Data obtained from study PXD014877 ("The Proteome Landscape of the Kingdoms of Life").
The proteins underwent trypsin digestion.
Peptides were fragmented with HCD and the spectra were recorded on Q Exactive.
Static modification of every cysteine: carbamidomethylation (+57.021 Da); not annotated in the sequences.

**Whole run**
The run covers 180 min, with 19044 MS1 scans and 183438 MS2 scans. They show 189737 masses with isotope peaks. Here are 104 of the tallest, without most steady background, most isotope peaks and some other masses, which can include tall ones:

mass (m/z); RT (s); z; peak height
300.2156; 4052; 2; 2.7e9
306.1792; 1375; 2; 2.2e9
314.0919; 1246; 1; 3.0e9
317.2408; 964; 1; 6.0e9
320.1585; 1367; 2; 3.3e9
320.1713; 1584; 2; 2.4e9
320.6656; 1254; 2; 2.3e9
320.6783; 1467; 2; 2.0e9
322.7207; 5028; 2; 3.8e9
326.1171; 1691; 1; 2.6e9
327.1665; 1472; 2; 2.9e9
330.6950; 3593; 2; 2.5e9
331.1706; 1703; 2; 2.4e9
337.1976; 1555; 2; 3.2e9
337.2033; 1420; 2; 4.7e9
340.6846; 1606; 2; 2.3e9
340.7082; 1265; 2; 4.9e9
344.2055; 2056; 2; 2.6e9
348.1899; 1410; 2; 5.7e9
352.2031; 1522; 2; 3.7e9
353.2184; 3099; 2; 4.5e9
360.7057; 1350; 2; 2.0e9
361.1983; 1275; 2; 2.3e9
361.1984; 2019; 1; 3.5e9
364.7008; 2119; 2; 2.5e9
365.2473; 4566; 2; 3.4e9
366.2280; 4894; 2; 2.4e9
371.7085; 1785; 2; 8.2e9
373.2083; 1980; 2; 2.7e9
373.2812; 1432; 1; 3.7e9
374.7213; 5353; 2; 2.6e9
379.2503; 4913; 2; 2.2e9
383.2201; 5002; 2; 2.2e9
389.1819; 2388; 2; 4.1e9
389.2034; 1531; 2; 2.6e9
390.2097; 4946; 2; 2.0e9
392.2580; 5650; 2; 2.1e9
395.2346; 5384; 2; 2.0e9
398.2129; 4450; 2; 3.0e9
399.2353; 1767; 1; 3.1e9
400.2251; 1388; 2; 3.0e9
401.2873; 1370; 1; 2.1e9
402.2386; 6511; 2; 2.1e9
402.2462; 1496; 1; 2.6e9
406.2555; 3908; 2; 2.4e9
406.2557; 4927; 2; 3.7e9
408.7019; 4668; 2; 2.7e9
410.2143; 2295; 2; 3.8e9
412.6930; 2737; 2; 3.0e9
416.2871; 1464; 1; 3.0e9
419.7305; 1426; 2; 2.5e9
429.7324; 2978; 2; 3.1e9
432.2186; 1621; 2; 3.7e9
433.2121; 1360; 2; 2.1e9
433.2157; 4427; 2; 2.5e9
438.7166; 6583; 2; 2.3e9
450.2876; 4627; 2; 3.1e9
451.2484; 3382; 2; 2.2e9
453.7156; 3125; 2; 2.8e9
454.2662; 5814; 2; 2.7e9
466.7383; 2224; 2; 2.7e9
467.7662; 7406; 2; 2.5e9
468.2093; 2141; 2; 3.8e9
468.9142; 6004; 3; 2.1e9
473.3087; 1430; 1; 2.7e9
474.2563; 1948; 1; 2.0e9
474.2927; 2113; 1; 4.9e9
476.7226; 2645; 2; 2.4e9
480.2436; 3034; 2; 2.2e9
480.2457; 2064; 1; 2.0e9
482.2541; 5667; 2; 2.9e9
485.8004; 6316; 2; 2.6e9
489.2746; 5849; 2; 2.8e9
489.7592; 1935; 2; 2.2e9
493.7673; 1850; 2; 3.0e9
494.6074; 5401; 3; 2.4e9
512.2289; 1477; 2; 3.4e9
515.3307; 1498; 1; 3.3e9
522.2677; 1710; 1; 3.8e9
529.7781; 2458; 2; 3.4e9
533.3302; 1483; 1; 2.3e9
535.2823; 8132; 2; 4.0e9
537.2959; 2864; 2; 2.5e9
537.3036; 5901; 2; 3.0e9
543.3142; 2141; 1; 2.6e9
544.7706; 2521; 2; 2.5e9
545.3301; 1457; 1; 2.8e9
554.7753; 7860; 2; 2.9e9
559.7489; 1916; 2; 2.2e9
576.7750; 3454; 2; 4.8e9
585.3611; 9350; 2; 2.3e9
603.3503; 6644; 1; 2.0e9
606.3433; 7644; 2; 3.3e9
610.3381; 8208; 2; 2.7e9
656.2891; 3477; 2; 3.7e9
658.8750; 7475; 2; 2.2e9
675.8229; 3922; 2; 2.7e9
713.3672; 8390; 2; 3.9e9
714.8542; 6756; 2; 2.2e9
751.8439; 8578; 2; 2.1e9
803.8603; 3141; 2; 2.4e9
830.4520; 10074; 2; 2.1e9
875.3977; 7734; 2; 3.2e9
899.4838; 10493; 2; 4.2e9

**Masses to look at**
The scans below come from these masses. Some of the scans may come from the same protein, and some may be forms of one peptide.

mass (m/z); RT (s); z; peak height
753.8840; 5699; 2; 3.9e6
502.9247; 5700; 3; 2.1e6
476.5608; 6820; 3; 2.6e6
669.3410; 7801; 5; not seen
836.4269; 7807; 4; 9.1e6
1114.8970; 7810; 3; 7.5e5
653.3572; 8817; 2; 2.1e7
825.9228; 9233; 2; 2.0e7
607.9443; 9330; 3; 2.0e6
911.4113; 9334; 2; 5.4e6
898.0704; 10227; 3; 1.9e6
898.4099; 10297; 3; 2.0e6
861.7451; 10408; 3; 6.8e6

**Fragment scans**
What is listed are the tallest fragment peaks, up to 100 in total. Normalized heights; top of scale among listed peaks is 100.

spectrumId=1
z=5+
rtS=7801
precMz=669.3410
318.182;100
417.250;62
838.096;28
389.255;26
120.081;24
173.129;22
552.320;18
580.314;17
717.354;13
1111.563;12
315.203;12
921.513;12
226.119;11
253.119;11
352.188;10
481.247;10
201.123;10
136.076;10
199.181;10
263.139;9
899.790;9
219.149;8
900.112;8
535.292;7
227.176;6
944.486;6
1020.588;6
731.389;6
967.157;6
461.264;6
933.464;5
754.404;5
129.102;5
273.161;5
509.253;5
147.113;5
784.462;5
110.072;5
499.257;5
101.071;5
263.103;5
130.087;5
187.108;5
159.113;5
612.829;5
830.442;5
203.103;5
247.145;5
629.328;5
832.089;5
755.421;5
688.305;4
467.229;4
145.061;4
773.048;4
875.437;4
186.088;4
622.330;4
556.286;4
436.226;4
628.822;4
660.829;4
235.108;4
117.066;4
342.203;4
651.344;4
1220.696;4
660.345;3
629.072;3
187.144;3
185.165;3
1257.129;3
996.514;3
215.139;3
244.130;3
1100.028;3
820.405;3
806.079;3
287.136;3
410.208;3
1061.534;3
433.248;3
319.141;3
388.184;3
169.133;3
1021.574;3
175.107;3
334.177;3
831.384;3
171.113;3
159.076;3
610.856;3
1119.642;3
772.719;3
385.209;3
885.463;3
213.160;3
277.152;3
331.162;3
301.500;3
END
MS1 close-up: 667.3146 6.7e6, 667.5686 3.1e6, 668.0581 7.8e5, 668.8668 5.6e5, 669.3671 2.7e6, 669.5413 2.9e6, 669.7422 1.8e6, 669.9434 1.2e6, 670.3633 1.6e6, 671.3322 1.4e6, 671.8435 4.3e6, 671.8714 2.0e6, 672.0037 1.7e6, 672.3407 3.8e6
Explained peaks:
147.113 y1+ +K
315.203 y3+ +PA
784.462 y7+
921.513 y8+ +H
461.264 y8++
1020.588 y9+ +V
1119.642 y10+ +V
1220.696 y11+ +T
610.856 y11++
1061.534 y19++
772.719 y21+++ +GH
838.096 y23+++ +PV
899.790 y25+++ +GQ
933.464 y26+++ +T
967.157 y27+++ +T
145.061 b2+ +GS
244.130 b3+ +V
331.162 b4+ +S
831.384 b17++
129.102 y1-H2O+
130.087 y1-NH3+
201.123 y2-NH3+
226.119 b3-H2O+
117.066 a2+
287.136 int. TGQ
388.184 int. TTGQ
101.071 Q immonium
110.072 H immonium
773.048 y21+++ iso1
Proposed peptide: GSVSLTTGQPVGHHTDSCSTLTVVHDLQLPAK
Posterior probability: 99%

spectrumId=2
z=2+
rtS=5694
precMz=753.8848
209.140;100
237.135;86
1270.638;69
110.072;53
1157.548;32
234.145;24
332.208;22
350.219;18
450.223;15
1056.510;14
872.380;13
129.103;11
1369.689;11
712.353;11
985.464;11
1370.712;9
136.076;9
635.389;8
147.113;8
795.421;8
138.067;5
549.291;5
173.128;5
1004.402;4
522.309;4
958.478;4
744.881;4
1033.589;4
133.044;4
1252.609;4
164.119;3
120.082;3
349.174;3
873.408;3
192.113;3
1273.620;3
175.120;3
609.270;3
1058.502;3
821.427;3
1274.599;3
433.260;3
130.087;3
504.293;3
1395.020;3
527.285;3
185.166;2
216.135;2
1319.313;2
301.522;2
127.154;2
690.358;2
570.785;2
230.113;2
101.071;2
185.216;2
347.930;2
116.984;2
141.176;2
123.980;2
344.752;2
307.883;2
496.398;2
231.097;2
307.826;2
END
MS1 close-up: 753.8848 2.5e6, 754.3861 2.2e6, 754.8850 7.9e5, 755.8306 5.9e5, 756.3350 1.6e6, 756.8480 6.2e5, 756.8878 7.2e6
Explained peaks:
147.113 y1+ +K
234.145 y2+ +S
349.174 y3+ +D
450.223 y4+ +T
549.291 y5+ +V
712.353 y6+ +Y
872.380 y7+ +C
985.464 y8+ +I
1056.510 y9+ +A
1157.548 y10+ +T
1270.638 y11+ +I
1369.689 y12+ +V
237.135 b2+ +HV
350.219 b3+ +I
522.309 b5+ +TA
635.389 b6+ +I
795.421 b7+ +C
958.478 b8+ +Y
1273.620 b11+ +VTD
129.103 y1-H2O+
130.087 y1-NH3+
216.135 y2-H2O+
1252.609 y11-H2O+
332.208 b3-H2O+
433.260 b4-H2O+
504.293 b5-H2O+
209.140 a2+
744.881 precursor-H2O++
110.072 H immonium
133.044 C(cam) immonium
136.076 Y immonium
Proposed peptide: HVITAICYVTDSK
Posterior probability: 99%

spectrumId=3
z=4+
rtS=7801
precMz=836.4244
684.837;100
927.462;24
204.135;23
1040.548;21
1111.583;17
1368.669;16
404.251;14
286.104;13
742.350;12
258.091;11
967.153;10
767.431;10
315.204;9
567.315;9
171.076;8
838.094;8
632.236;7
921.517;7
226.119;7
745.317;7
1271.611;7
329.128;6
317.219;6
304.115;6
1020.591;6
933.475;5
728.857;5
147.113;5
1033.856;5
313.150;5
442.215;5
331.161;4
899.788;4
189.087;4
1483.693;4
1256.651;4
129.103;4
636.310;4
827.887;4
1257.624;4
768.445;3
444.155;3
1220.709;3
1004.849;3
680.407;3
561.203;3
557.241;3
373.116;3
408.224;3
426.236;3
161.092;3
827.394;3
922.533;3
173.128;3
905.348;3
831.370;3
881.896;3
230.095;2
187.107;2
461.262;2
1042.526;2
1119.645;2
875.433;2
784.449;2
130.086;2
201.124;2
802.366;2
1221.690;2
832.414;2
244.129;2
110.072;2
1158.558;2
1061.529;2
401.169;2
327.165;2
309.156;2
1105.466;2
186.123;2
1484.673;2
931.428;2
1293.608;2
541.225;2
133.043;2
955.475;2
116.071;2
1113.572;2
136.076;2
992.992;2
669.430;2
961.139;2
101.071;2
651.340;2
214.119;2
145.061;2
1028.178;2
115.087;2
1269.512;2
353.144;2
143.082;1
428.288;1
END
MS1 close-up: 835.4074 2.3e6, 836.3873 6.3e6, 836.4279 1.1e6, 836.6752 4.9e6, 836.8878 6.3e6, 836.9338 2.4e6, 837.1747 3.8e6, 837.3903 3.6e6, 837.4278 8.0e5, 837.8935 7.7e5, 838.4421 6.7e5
The same neutral mass as scan 1, at another charge and at about the same time. The peaks in common include scan 1's y9+, y10+, y11+, y19++, y23+++, y25+++, y26+++ and y27+++.
Explained peaks:
147.113 y1+ +K
315.204 y3+ +PA
428.288 y4+ +L
669.430 y6+ +LQ
784.449 y7+ +D
921.517 y8+ +H
461.262 y8++
1020.591 y9+ +V
1119.645 y10+ +V
1220.709 y11+ +T
992.992 y18++
1061.529 y19++ +H
1256.651 y23++
838.094 y23+++
899.788 y25+++ +GQ
933.475 y26+++ +T
967.153 y27+++ +T
1004.849 y28+++ +L
1033.856 y29+++ +S
145.061 b2+ +GS
244.129 b3+ +V
331.161 b4+ +S
1042.526 b30+++
129.103 y1-H2O+
130.086 y1-NH3+
201.124 y2-NH3+
767.431 y7-NH3+
226.119 b3-H2O+
313.150 b4-H2O+
426.236 b5-H2O+
1271.611 b25-NH3++
286.104 int. TDS-H2O
304.115 int. TDS
101.071 Q immonium
110.072 H immonium
133.043 C(cam) immonium
Proposed peptide: GSVSLTTGQPVGHHTDSCSTLTVVHDLQLPAK
Posterior probability: 99%

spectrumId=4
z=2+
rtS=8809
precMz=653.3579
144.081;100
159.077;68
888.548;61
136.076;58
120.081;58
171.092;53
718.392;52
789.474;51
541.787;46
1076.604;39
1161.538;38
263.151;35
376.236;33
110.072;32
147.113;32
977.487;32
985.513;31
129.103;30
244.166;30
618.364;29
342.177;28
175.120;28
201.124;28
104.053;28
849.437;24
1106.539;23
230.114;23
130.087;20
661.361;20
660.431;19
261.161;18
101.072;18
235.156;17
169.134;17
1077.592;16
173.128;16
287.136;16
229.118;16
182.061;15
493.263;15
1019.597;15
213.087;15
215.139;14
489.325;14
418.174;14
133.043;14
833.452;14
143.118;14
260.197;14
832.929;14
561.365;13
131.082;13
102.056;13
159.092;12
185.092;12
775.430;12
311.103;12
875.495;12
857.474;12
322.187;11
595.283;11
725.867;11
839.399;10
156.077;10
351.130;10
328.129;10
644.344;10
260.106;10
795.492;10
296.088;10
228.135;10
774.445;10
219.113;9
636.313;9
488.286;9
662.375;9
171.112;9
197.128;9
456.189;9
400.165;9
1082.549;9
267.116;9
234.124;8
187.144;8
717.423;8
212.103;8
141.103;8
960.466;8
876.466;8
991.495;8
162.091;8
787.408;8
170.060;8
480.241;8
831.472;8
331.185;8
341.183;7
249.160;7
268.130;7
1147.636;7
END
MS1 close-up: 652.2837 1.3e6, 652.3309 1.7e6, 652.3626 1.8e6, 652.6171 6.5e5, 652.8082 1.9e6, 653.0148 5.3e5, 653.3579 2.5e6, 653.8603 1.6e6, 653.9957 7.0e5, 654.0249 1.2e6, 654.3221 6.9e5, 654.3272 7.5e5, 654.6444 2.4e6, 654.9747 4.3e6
Explained peaks:
147.113 y1+ +K
260.197 y2+ +L
561.365 y5+ +TSL
660.431 y6+ +V
789.474 y7+ +E
888.548 y8+ +V
1076.604 y10+ +GM
1147.636 y11+ +A
159.077 b2+ +TG
230.114 b3+ +A
287.136 b4+ +G
418.174 b5+ +M
129.103 y1-H2O+
130.087 y1-NH3+
212.103 b3-H2O+
400.165 b5-H2O+
131.082 a2+
260.106 int. AGM
102.056 E immonium
104.053 M immonium
Proposed peptide: TGAGMVEVTSLLK
Posterior probability: 99%

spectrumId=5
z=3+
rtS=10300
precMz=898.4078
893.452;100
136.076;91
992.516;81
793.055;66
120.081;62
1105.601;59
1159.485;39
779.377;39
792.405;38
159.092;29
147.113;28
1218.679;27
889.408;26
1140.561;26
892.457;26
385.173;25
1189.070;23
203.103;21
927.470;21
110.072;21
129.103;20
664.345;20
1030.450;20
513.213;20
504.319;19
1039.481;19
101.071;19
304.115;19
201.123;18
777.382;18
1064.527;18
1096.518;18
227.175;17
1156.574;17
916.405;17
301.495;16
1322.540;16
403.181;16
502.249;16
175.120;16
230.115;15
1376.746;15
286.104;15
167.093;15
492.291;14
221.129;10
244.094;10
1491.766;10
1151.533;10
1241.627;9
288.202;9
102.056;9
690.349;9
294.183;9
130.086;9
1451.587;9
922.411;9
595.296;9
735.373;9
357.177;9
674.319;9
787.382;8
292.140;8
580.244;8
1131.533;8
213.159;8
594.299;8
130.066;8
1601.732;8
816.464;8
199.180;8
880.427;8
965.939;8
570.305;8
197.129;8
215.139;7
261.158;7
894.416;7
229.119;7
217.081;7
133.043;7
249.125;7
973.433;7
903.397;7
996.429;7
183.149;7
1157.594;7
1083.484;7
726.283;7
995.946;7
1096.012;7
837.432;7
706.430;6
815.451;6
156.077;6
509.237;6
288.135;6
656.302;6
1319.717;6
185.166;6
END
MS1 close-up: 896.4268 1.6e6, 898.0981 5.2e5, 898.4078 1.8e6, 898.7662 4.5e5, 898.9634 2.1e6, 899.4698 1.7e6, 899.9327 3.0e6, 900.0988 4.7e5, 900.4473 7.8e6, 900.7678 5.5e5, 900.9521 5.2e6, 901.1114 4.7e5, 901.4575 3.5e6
Explained peaks:
147.113 y1+ +K
294.183 y2+ +F
504.319 y4+ +PL
664.345 y5+ +C
779.377 y6+ +D
892.457 y7+ +L
1140.561 y9+ +FT
1241.627 y10+ +T
570.305 b5+
916.405 b8+ +CGE
973.433 b9+ +G
1030.450 b10+ +G
1159.485 b11+ +E
580.244 b11++
1322.540 b12+ +Y
1451.587 b13+ +E
129.103 y1-H2O+
130.086 y1-NH3+
385.173 b7-H2O++
244.094 int. GEG
102.056 E immonium
110.072 H immonium
120.081 F immonium
133.043 C(cam) immonium
136.076 Y immonium
893.452 y7+ iso1
Proposed peptide: YGVHICGEGGEYETFTLDCPLFK as its M+1 isotope
Posterior probability: 99%

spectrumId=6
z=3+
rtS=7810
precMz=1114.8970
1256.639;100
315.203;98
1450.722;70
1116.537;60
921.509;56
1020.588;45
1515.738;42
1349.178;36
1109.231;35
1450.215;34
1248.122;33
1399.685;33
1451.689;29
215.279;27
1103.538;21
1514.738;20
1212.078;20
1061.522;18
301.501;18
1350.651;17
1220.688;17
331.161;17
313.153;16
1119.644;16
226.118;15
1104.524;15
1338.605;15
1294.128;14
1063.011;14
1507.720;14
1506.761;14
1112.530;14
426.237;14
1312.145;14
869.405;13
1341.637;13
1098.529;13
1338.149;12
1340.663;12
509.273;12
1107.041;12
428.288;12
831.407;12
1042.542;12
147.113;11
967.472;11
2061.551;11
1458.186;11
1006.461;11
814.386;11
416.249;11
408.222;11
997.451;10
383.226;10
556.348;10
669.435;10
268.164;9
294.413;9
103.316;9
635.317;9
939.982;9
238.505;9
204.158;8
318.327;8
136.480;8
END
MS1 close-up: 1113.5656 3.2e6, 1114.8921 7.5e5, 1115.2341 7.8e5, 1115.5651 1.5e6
Same neutral mass as scan 1, at another charge and at about the same time. Shared peaks include scan 1's b4+, y1+, y3+, y8+, y9+, y10+, y11+ and y19++.
Explained peaks:
147.113 y1+ +K
315.203 y3+ +PA
428.288 y4+ +L
556.348 y5+ +Q
669.435 y6+ +L
921.509 y8+ +HD
1020.588 y9+ +V
1119.644 y10+ +V
1220.688 y11+ +T
1061.522 y19++
1256.639 y23++
1349.178 y25++ +GQ
1399.685 y26++ +T
1450.215 y27++ +T
1506.761 y28++ +L
331.161 b4+
831.407 b9+
1112.530 b22++
1458.186 b28++
1514.738 b29++ +L
1248.122 y23-NH3++
1312.145 y24-NH3++
226.118 b3-H2O+
313.153 b4-H2O+
426.237 b5-H2O+
814.386 b9-NH3+
1340.663 b14-H2O+
1341.637 b14-NH3+
1109.231 precursor-NH3+++
1450.722 y27++ iso1
Proposed peptide: GSVSLTTGQPVGHHTDSCSTLTVVHDLQLPAK
Posterior probability: 90%

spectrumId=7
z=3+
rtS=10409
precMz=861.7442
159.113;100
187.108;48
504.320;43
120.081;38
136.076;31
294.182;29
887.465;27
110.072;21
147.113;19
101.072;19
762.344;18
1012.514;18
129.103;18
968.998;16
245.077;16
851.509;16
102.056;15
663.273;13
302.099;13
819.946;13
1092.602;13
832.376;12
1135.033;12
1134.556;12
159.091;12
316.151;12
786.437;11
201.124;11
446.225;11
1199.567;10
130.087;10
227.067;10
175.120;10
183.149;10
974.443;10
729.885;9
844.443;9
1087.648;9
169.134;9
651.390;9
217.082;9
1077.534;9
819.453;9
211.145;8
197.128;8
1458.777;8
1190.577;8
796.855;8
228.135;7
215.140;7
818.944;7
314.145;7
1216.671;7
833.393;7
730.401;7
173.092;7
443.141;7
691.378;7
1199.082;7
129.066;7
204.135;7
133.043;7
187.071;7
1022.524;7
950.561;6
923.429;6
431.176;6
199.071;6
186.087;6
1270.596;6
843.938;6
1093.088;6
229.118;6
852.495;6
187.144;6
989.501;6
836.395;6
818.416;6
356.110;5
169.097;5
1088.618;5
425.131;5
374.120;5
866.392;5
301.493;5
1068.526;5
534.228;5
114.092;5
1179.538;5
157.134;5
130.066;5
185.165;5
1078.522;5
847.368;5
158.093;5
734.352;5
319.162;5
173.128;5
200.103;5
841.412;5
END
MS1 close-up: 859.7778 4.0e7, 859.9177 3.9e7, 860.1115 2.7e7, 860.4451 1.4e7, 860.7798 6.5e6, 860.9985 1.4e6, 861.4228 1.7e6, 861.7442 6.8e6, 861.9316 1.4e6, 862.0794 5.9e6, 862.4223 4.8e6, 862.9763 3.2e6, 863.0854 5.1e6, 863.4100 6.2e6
Explained peaks:
147.113 y1+ +K
294.182 y2+ +F
204.135 y3++ +I
504.320 y4+ +P
651.390 y5+ +F
851.509 y7+ +SL
950.561 y8+ +V
1087.648 y9+ +H
1216.671 y10+ +E
1458.777 y12+ +NQ
729.885 y12++
786.437 y13++ +I
843.938 y14++ +D
887.465 y15++ +S
968.998 y16++ +Y
1012.514 y17++ +S
1134.556 y19++ +DE
1199.082 y20++ +E
187.108 b2+ +SV
316.151 b3+ +E
431.176 b4+ +D
129.103 y1-H2O+
130.087 y1-NH3+
1068.526 y18-NH3++
169.097 b2-H2O+
159.113 a2+
173.128 int. SL-CO
183.149 int. PI-CO
199.071 int. ES-H2O
201.124 int. SL
211.145 int. PI
217.082 int. ES
227.067 int. ED-H2O
228.135 int. IN
229.118 int. VE
245.077 int. ED
356.110 int. EDE-H2O
374.120 int. EDE
101.072 Q immonium
102.056 E immonium
110.072 H immonium
120.081 F immonium
136.076 Y immonium
844.443 y14++ iso1
Proposed peptide: SVEDESYSDINQEHVSLFPIFK
Posterior probability: 99%

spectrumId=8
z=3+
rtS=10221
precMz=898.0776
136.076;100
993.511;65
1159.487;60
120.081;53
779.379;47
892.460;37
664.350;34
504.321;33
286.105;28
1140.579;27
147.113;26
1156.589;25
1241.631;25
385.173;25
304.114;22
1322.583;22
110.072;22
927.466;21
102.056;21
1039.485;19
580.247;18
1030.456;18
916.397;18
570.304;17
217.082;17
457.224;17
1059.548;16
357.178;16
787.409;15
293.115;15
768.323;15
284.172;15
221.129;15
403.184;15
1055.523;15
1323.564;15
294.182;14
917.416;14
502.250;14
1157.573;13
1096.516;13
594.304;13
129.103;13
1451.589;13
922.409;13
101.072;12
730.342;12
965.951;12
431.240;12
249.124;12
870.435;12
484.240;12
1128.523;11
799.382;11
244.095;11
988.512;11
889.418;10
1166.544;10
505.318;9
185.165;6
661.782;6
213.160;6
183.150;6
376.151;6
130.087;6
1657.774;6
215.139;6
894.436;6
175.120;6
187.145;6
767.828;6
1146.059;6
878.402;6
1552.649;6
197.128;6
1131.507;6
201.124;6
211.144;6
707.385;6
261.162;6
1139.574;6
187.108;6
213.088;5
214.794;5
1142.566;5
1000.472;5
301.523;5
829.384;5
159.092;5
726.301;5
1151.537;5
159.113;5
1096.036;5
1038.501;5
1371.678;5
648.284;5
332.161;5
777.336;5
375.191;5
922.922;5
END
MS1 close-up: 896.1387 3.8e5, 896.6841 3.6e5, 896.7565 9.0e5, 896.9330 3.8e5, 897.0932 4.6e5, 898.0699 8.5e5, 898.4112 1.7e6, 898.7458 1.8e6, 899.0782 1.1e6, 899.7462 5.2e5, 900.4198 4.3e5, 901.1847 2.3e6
Explained peaks:
147.113 y1+ +K
294.182 y2+ +F
504.321 y4+ +PL
664.350 y5+ +C
779.379 y6+ +D
892.460 y7+ +L
993.511 y8+ +T
1140.579 y9+ +F
1241.631 y10+ +T
457.224 b4+
570.304 b5+ +I
730.342 b6+ +C
916.397 b8+ +GE
1030.456 b10+ +GG
1159.487 b11+ +E
580.247 b11++
661.782 b12++ +Y
1451.589 b13+ +E
726.301 b13++
1552.649 b14+ +T
129.103 y1-H2O+
130.087 y1-NH3+
385.173 b7-H2O++
767.828 b14-H2O++
183.150 int. PL-CO
187.145 int. TL-CO
197.128 int. TL-H2O
211.144 int. PL
215.139 int. TL
221.129 int. TF-CO
244.095 int. GEG
249.124 int. TF
261.162 int. LF
293.115 int. EY
102.056 E immonium
110.072 H immonium
120.081 F immonium
136.076 Y immonium
Proposed peptide: YGVHICGEGGEYETFTLDCPLFK
Posterior probability: 99%
Further peaks fit a co-eluting peptide: TDSVVIFSGEGSDELTQGYIYFHK, charge 3, m/z 898.10; its peaks: b2+ 217.082, y2+ 284.172, b3+ 304.114, b4+ 403.184, y3+ 431.240, b5+ 502.250, y4+ 594.304, y5+ 707.385, y9+ 1156.589

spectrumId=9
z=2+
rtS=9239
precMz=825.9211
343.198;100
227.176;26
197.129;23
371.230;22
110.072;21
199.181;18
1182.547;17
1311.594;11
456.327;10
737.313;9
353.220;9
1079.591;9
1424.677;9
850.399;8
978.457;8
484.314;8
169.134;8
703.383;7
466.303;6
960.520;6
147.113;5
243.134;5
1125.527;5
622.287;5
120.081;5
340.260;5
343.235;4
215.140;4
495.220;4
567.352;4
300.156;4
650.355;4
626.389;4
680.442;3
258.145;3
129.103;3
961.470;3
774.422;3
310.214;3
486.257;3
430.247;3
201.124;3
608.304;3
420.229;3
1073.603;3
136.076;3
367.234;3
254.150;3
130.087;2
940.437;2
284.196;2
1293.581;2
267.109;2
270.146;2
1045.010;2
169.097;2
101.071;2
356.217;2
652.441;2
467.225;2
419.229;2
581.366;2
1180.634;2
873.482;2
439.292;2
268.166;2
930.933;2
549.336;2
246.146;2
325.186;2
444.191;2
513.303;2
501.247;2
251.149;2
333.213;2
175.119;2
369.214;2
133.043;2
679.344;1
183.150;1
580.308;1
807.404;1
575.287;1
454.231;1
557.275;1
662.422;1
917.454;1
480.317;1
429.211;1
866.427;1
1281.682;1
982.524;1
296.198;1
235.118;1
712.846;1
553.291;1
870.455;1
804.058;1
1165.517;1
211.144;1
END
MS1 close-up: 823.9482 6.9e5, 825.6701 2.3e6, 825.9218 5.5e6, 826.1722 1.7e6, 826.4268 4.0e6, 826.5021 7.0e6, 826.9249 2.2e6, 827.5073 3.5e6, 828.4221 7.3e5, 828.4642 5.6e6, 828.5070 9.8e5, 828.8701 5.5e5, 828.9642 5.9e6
Explained peaks:
147.113 y1+ +K
333.213 y3+ +SV
622.287 y5+ +CE
737.313 y6+ +D
850.399 y7+ +I
978.457 y8+ +Q
1125.527 y9+ +F
1182.547 y10+ +G
1311.594 y11+ +E
1424.677 y12+ +L
712.846 y12++
227.176 b2+ +IL
340.260 b3+ +L
129.103 y1-H2O+
130.087 y1-NH3+
1165.517 y10-NH3+
1293.581 y11-H2O+
199.181 a2+
300.156 int. LEG
356.217 int. LLE
101.071 Q immonium
120.081 F immonium
133.043 C(cam) immonium
Proposed peptide: ILLEGFQIDCESVK
Posterior probability: 99%
Further peaks fit a co-eluting peptide: LDEHIAQSELTSHVCASPLHLSVAPSVCLK, charge 4, m/z 825.42; its peaks: y3+ 420.229, b4+ 495.220, b5+ 608.304, b6+ 679.344, y6+ 703.383, y7+ 774.422, b7+ 807.404, y8+ 873.482, y9+ 960.520, y10+ 1073.603

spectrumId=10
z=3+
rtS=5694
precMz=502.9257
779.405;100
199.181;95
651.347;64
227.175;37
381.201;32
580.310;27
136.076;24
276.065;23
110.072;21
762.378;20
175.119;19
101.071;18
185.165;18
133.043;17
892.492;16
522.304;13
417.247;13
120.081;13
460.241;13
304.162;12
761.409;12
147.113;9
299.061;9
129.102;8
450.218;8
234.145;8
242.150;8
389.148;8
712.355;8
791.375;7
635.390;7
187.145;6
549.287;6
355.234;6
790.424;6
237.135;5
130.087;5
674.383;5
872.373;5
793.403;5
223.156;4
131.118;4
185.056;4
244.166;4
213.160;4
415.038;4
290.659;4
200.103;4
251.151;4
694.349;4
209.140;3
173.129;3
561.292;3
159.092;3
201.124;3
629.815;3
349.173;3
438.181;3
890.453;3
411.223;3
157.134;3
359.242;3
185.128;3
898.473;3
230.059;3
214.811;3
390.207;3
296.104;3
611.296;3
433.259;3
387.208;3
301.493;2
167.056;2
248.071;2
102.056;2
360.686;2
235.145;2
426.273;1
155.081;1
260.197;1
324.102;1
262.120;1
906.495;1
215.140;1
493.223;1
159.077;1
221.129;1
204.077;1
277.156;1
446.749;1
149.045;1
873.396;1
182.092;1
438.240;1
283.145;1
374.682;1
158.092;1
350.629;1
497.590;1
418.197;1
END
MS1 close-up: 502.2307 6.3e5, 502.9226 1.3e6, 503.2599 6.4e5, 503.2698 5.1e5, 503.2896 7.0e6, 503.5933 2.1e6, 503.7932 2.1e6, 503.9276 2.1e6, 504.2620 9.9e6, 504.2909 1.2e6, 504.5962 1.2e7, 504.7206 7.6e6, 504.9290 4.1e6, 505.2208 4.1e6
Same neutral mass as scan 2, at another charge and at about the same time. Recurring here: scan 2's b6+, y1+, y2+, y3+, y4+, y5+, y6+ and y7+.
Explained peaks:
147.113 y1+ +K
234.145 y2+ +S
349.173 y3+ +D
450.218 y4+ +T
549.287 y5+ +V
712.355 y6+ +Y
872.373 y7+ +C
237.135 b2+ +HV
522.304 b5+ +ITA
635.390 b6+ +I
129.102 y1-H2O+
130.087 y1-NH3+
694.349 y6-H2O+
433.259 b4-H2O+
209.140 a2+
110.072 H immonium
133.043 C(cam) immonium
136.076 Y immonium
Proposed peptide: HVITAICYVTDSK
Posterior probability: 99%
Further peaks fit a co-eluting peptide: HLSLCHSLSDLAR, charge 3, m/z 503.59; its peaks: y1+ 175.119, b2+ 251.151, y3+ 359.242, b5+ 611.296, y6+ 674.383, y8+ 898.473

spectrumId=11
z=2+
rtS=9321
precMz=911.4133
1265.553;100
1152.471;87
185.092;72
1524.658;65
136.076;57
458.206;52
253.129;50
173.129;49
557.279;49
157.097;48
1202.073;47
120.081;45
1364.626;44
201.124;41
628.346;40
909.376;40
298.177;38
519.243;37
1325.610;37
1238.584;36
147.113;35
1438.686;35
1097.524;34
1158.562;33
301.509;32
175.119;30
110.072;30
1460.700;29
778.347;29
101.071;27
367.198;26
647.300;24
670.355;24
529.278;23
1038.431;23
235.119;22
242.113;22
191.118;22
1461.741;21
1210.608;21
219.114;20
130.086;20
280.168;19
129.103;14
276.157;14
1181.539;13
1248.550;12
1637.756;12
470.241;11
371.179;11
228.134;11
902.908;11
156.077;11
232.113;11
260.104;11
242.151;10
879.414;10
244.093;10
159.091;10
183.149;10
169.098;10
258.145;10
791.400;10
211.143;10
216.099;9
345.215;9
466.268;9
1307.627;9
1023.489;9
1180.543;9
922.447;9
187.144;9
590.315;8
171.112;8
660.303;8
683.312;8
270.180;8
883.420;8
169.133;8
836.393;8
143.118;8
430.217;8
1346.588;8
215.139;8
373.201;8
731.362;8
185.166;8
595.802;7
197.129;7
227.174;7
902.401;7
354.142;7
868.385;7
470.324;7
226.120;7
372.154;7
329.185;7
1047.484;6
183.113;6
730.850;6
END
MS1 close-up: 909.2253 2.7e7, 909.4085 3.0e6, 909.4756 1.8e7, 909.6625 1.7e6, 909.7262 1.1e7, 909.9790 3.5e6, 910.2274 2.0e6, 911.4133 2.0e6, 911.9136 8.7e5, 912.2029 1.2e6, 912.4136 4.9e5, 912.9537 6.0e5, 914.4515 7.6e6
Explained peaks:
147.113 y1+ +K
276.157 y2+ +E
519.243 y4+ +NE
647.300 y5+ +Q
778.347 y6+ +M
909.376 y7+ +M
1038.431 y8+ +E
1152.471 y9+ +N
1265.553 y10+ +L
1364.626 y11+ +V
1524.658 y12+ +C
1637.756 y13+ +I
185.092 b2+ +SP
298.177 b3+ +I
458.206 b4+ +C
557.279 b5+ +V
670.355 b6+ +L
129.103 y1-H2O+
130.086 y1-NH3+
258.145 y2-H2O+
280.168 b3-H2O+
157.097 a2+
270.180 a3+
430.217 a4+
902.401 precursor-H2O++
902.908 precursor-NH3++
183.149 int. PI-CO
211.143 int. PI
216.099 int. NE-CO
228.134 int. LN
244.093 int. NE
354.142 int. QNE-H2O
371.179 int. PIC
372.154 int. QNE
470.241 int. PICV
101.071 Q immonium
Proposed peptide: SPICVLNEMMQNEEK
Posterior probability: 99%

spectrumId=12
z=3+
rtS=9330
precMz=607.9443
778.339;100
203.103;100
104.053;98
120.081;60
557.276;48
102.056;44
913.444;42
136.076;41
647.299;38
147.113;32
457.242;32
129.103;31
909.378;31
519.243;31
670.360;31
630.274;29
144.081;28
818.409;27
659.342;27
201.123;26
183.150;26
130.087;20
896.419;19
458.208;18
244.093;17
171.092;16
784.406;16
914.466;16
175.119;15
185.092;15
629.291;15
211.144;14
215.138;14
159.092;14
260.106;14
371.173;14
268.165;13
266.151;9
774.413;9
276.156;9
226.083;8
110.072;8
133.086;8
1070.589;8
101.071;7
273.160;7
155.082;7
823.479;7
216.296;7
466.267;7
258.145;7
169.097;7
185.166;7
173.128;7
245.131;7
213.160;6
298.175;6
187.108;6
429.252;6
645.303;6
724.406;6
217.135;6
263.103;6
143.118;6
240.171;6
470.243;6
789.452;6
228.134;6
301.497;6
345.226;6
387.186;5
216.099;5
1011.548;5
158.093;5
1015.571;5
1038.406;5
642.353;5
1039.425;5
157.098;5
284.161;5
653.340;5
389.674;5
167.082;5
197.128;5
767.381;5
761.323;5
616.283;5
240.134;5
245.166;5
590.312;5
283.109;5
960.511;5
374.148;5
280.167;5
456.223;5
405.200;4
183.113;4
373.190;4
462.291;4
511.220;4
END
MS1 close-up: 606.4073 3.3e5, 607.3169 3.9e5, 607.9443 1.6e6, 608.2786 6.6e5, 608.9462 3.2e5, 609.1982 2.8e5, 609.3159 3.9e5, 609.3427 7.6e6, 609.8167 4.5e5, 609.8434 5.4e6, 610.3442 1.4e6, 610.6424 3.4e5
Same neutral mass as scan 11, at another charge and at about the same time. Recurring here: that scan's b5+, b6+, y1+, y2+, y4+, y5+, y6+ and y7+.
Explained peaks:
147.113 y1+ +K
276.156 y2+ +E
405.200 y3+ +E
203.103 y3++
519.243 y4+ +N
647.299 y5+ +Q
778.339 y6+ +M
389.674 y6++
909.378 y7+ +M
185.092 b2+ +SP
298.175 b3+ +I
458.208 b4+ +C
557.276 b5+ +V
670.360 b6+ +L
784.406 b7+ +N
913.444 b8+ +E
129.103 y1-H2O+
130.087 y1-NH3+
258.145 y2-H2O+
387.186 y3-H2O+
629.291 y5-H2O+
630.274 y5-NH3+
167.082 b2-H2O+
280.167 b3-H2O+
767.381 b7-NH3+
896.419 b8-NH3+
157.098 a2+
183.150 int. PI-CO
185.166 int. VL-CO
211.144 int. PI
213.160 int. VL
216.099 int. NE-CO
226.083 int. NE-H2O
228.134 int. LN
244.093 int. NE
260.106 int. CV
371.173 int. PIC
373.190 int. ICV
374.148 int. MQN
470.243 int. PICV
101.071 Q immonium
102.056 E immonium
104.053 M immonium
Proposed peptide: SPICVLNEMMQNEEK
Posterior probability: 98%

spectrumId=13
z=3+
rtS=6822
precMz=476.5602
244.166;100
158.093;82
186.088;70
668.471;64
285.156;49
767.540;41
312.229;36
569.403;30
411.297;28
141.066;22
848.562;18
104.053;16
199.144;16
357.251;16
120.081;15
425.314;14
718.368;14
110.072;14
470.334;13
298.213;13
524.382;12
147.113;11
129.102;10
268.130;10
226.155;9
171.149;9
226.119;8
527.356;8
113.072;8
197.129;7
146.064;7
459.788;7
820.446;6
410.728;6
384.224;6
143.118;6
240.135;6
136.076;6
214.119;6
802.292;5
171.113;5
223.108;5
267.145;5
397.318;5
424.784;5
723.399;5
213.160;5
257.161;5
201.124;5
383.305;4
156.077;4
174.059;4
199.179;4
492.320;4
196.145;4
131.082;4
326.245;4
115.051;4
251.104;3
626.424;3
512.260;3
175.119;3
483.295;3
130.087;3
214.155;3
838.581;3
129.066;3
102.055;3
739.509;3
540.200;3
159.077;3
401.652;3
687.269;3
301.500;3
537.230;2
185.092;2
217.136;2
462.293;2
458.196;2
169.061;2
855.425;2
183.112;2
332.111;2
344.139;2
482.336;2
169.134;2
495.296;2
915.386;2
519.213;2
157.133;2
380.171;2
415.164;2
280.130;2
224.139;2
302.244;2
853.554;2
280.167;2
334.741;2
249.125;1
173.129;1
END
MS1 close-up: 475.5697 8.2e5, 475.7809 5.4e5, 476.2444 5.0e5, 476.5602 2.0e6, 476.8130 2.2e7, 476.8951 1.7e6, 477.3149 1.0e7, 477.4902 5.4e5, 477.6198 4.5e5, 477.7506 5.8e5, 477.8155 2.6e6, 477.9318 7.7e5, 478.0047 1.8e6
Explained peaks:
156.077 y1+ +H
380.171 y3+ +HS
540.200 y4+ +C
687.269 y5+ +F
344.139 y5++
802.292 y6+ +D
401.652 y6++
915.386 y7+ +L
458.196 y7++
537.230 y9++ +SA
224.139 b2-H2O+
495.296 b5-H2O+
723.399 b7-H2O+
214.155 a2+
110.072 H immonium
120.081 F immonium
Proposed peptide: QIISALDFCHSH
Posterior probability: 70%

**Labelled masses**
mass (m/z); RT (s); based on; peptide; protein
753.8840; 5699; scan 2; HVITAICYVTDSK; DPH6
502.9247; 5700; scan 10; HVITAICYVTDSK; DPH6
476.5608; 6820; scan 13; QIISALDFCHSH (uncertain); BRSK2, if the peptide is right
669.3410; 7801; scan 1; GSVSLTTGQPVGHHTDSCSTLTVVHDLQLPAK; ZNF644
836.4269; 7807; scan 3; GSVSLTTGQPVGHHTDSCSTLTVVHDLQLPAK; ZNF644
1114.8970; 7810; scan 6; GSVSLTTGQPVGHHTDSCSTLTVVHDLQLPAK; ZNF644
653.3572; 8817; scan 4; TGAGMVEVTSLLK; ZNF644
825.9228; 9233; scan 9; ILLEGFQIDCESVK; DPH6
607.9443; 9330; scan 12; SPICVLNEMMQNEEK; ZNF644
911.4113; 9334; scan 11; SPICVLNEMMQNEEK; ZNF644
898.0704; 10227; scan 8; YGVHICGEGGEYETFTLDCPLFK; DPH6
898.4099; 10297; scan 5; YGVHICGEGGEYETFTLDCPLFK as its M+1 isotope; DPH6
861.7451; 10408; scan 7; SVEDESYSDINQEHVSLFPIFK; ZNF644

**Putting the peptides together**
- Scans 1, 3, 4, 6, 7, 11 and 12: 4 peptides of Zinc finger protein 644 (ZNF644, A0A3Q2U571). These scans cover residues 110-141, 703-724, 904-918 and 1167-1179 of its 1198 residues.
- Scans 2, 5, 8, 9 and 10: 3 peptides of Diphthine--ammonia ligase (DPH6, A0A8V0XTU5). These scans cover residues 267-289, 571-583 and 653-666 of its 774 residues.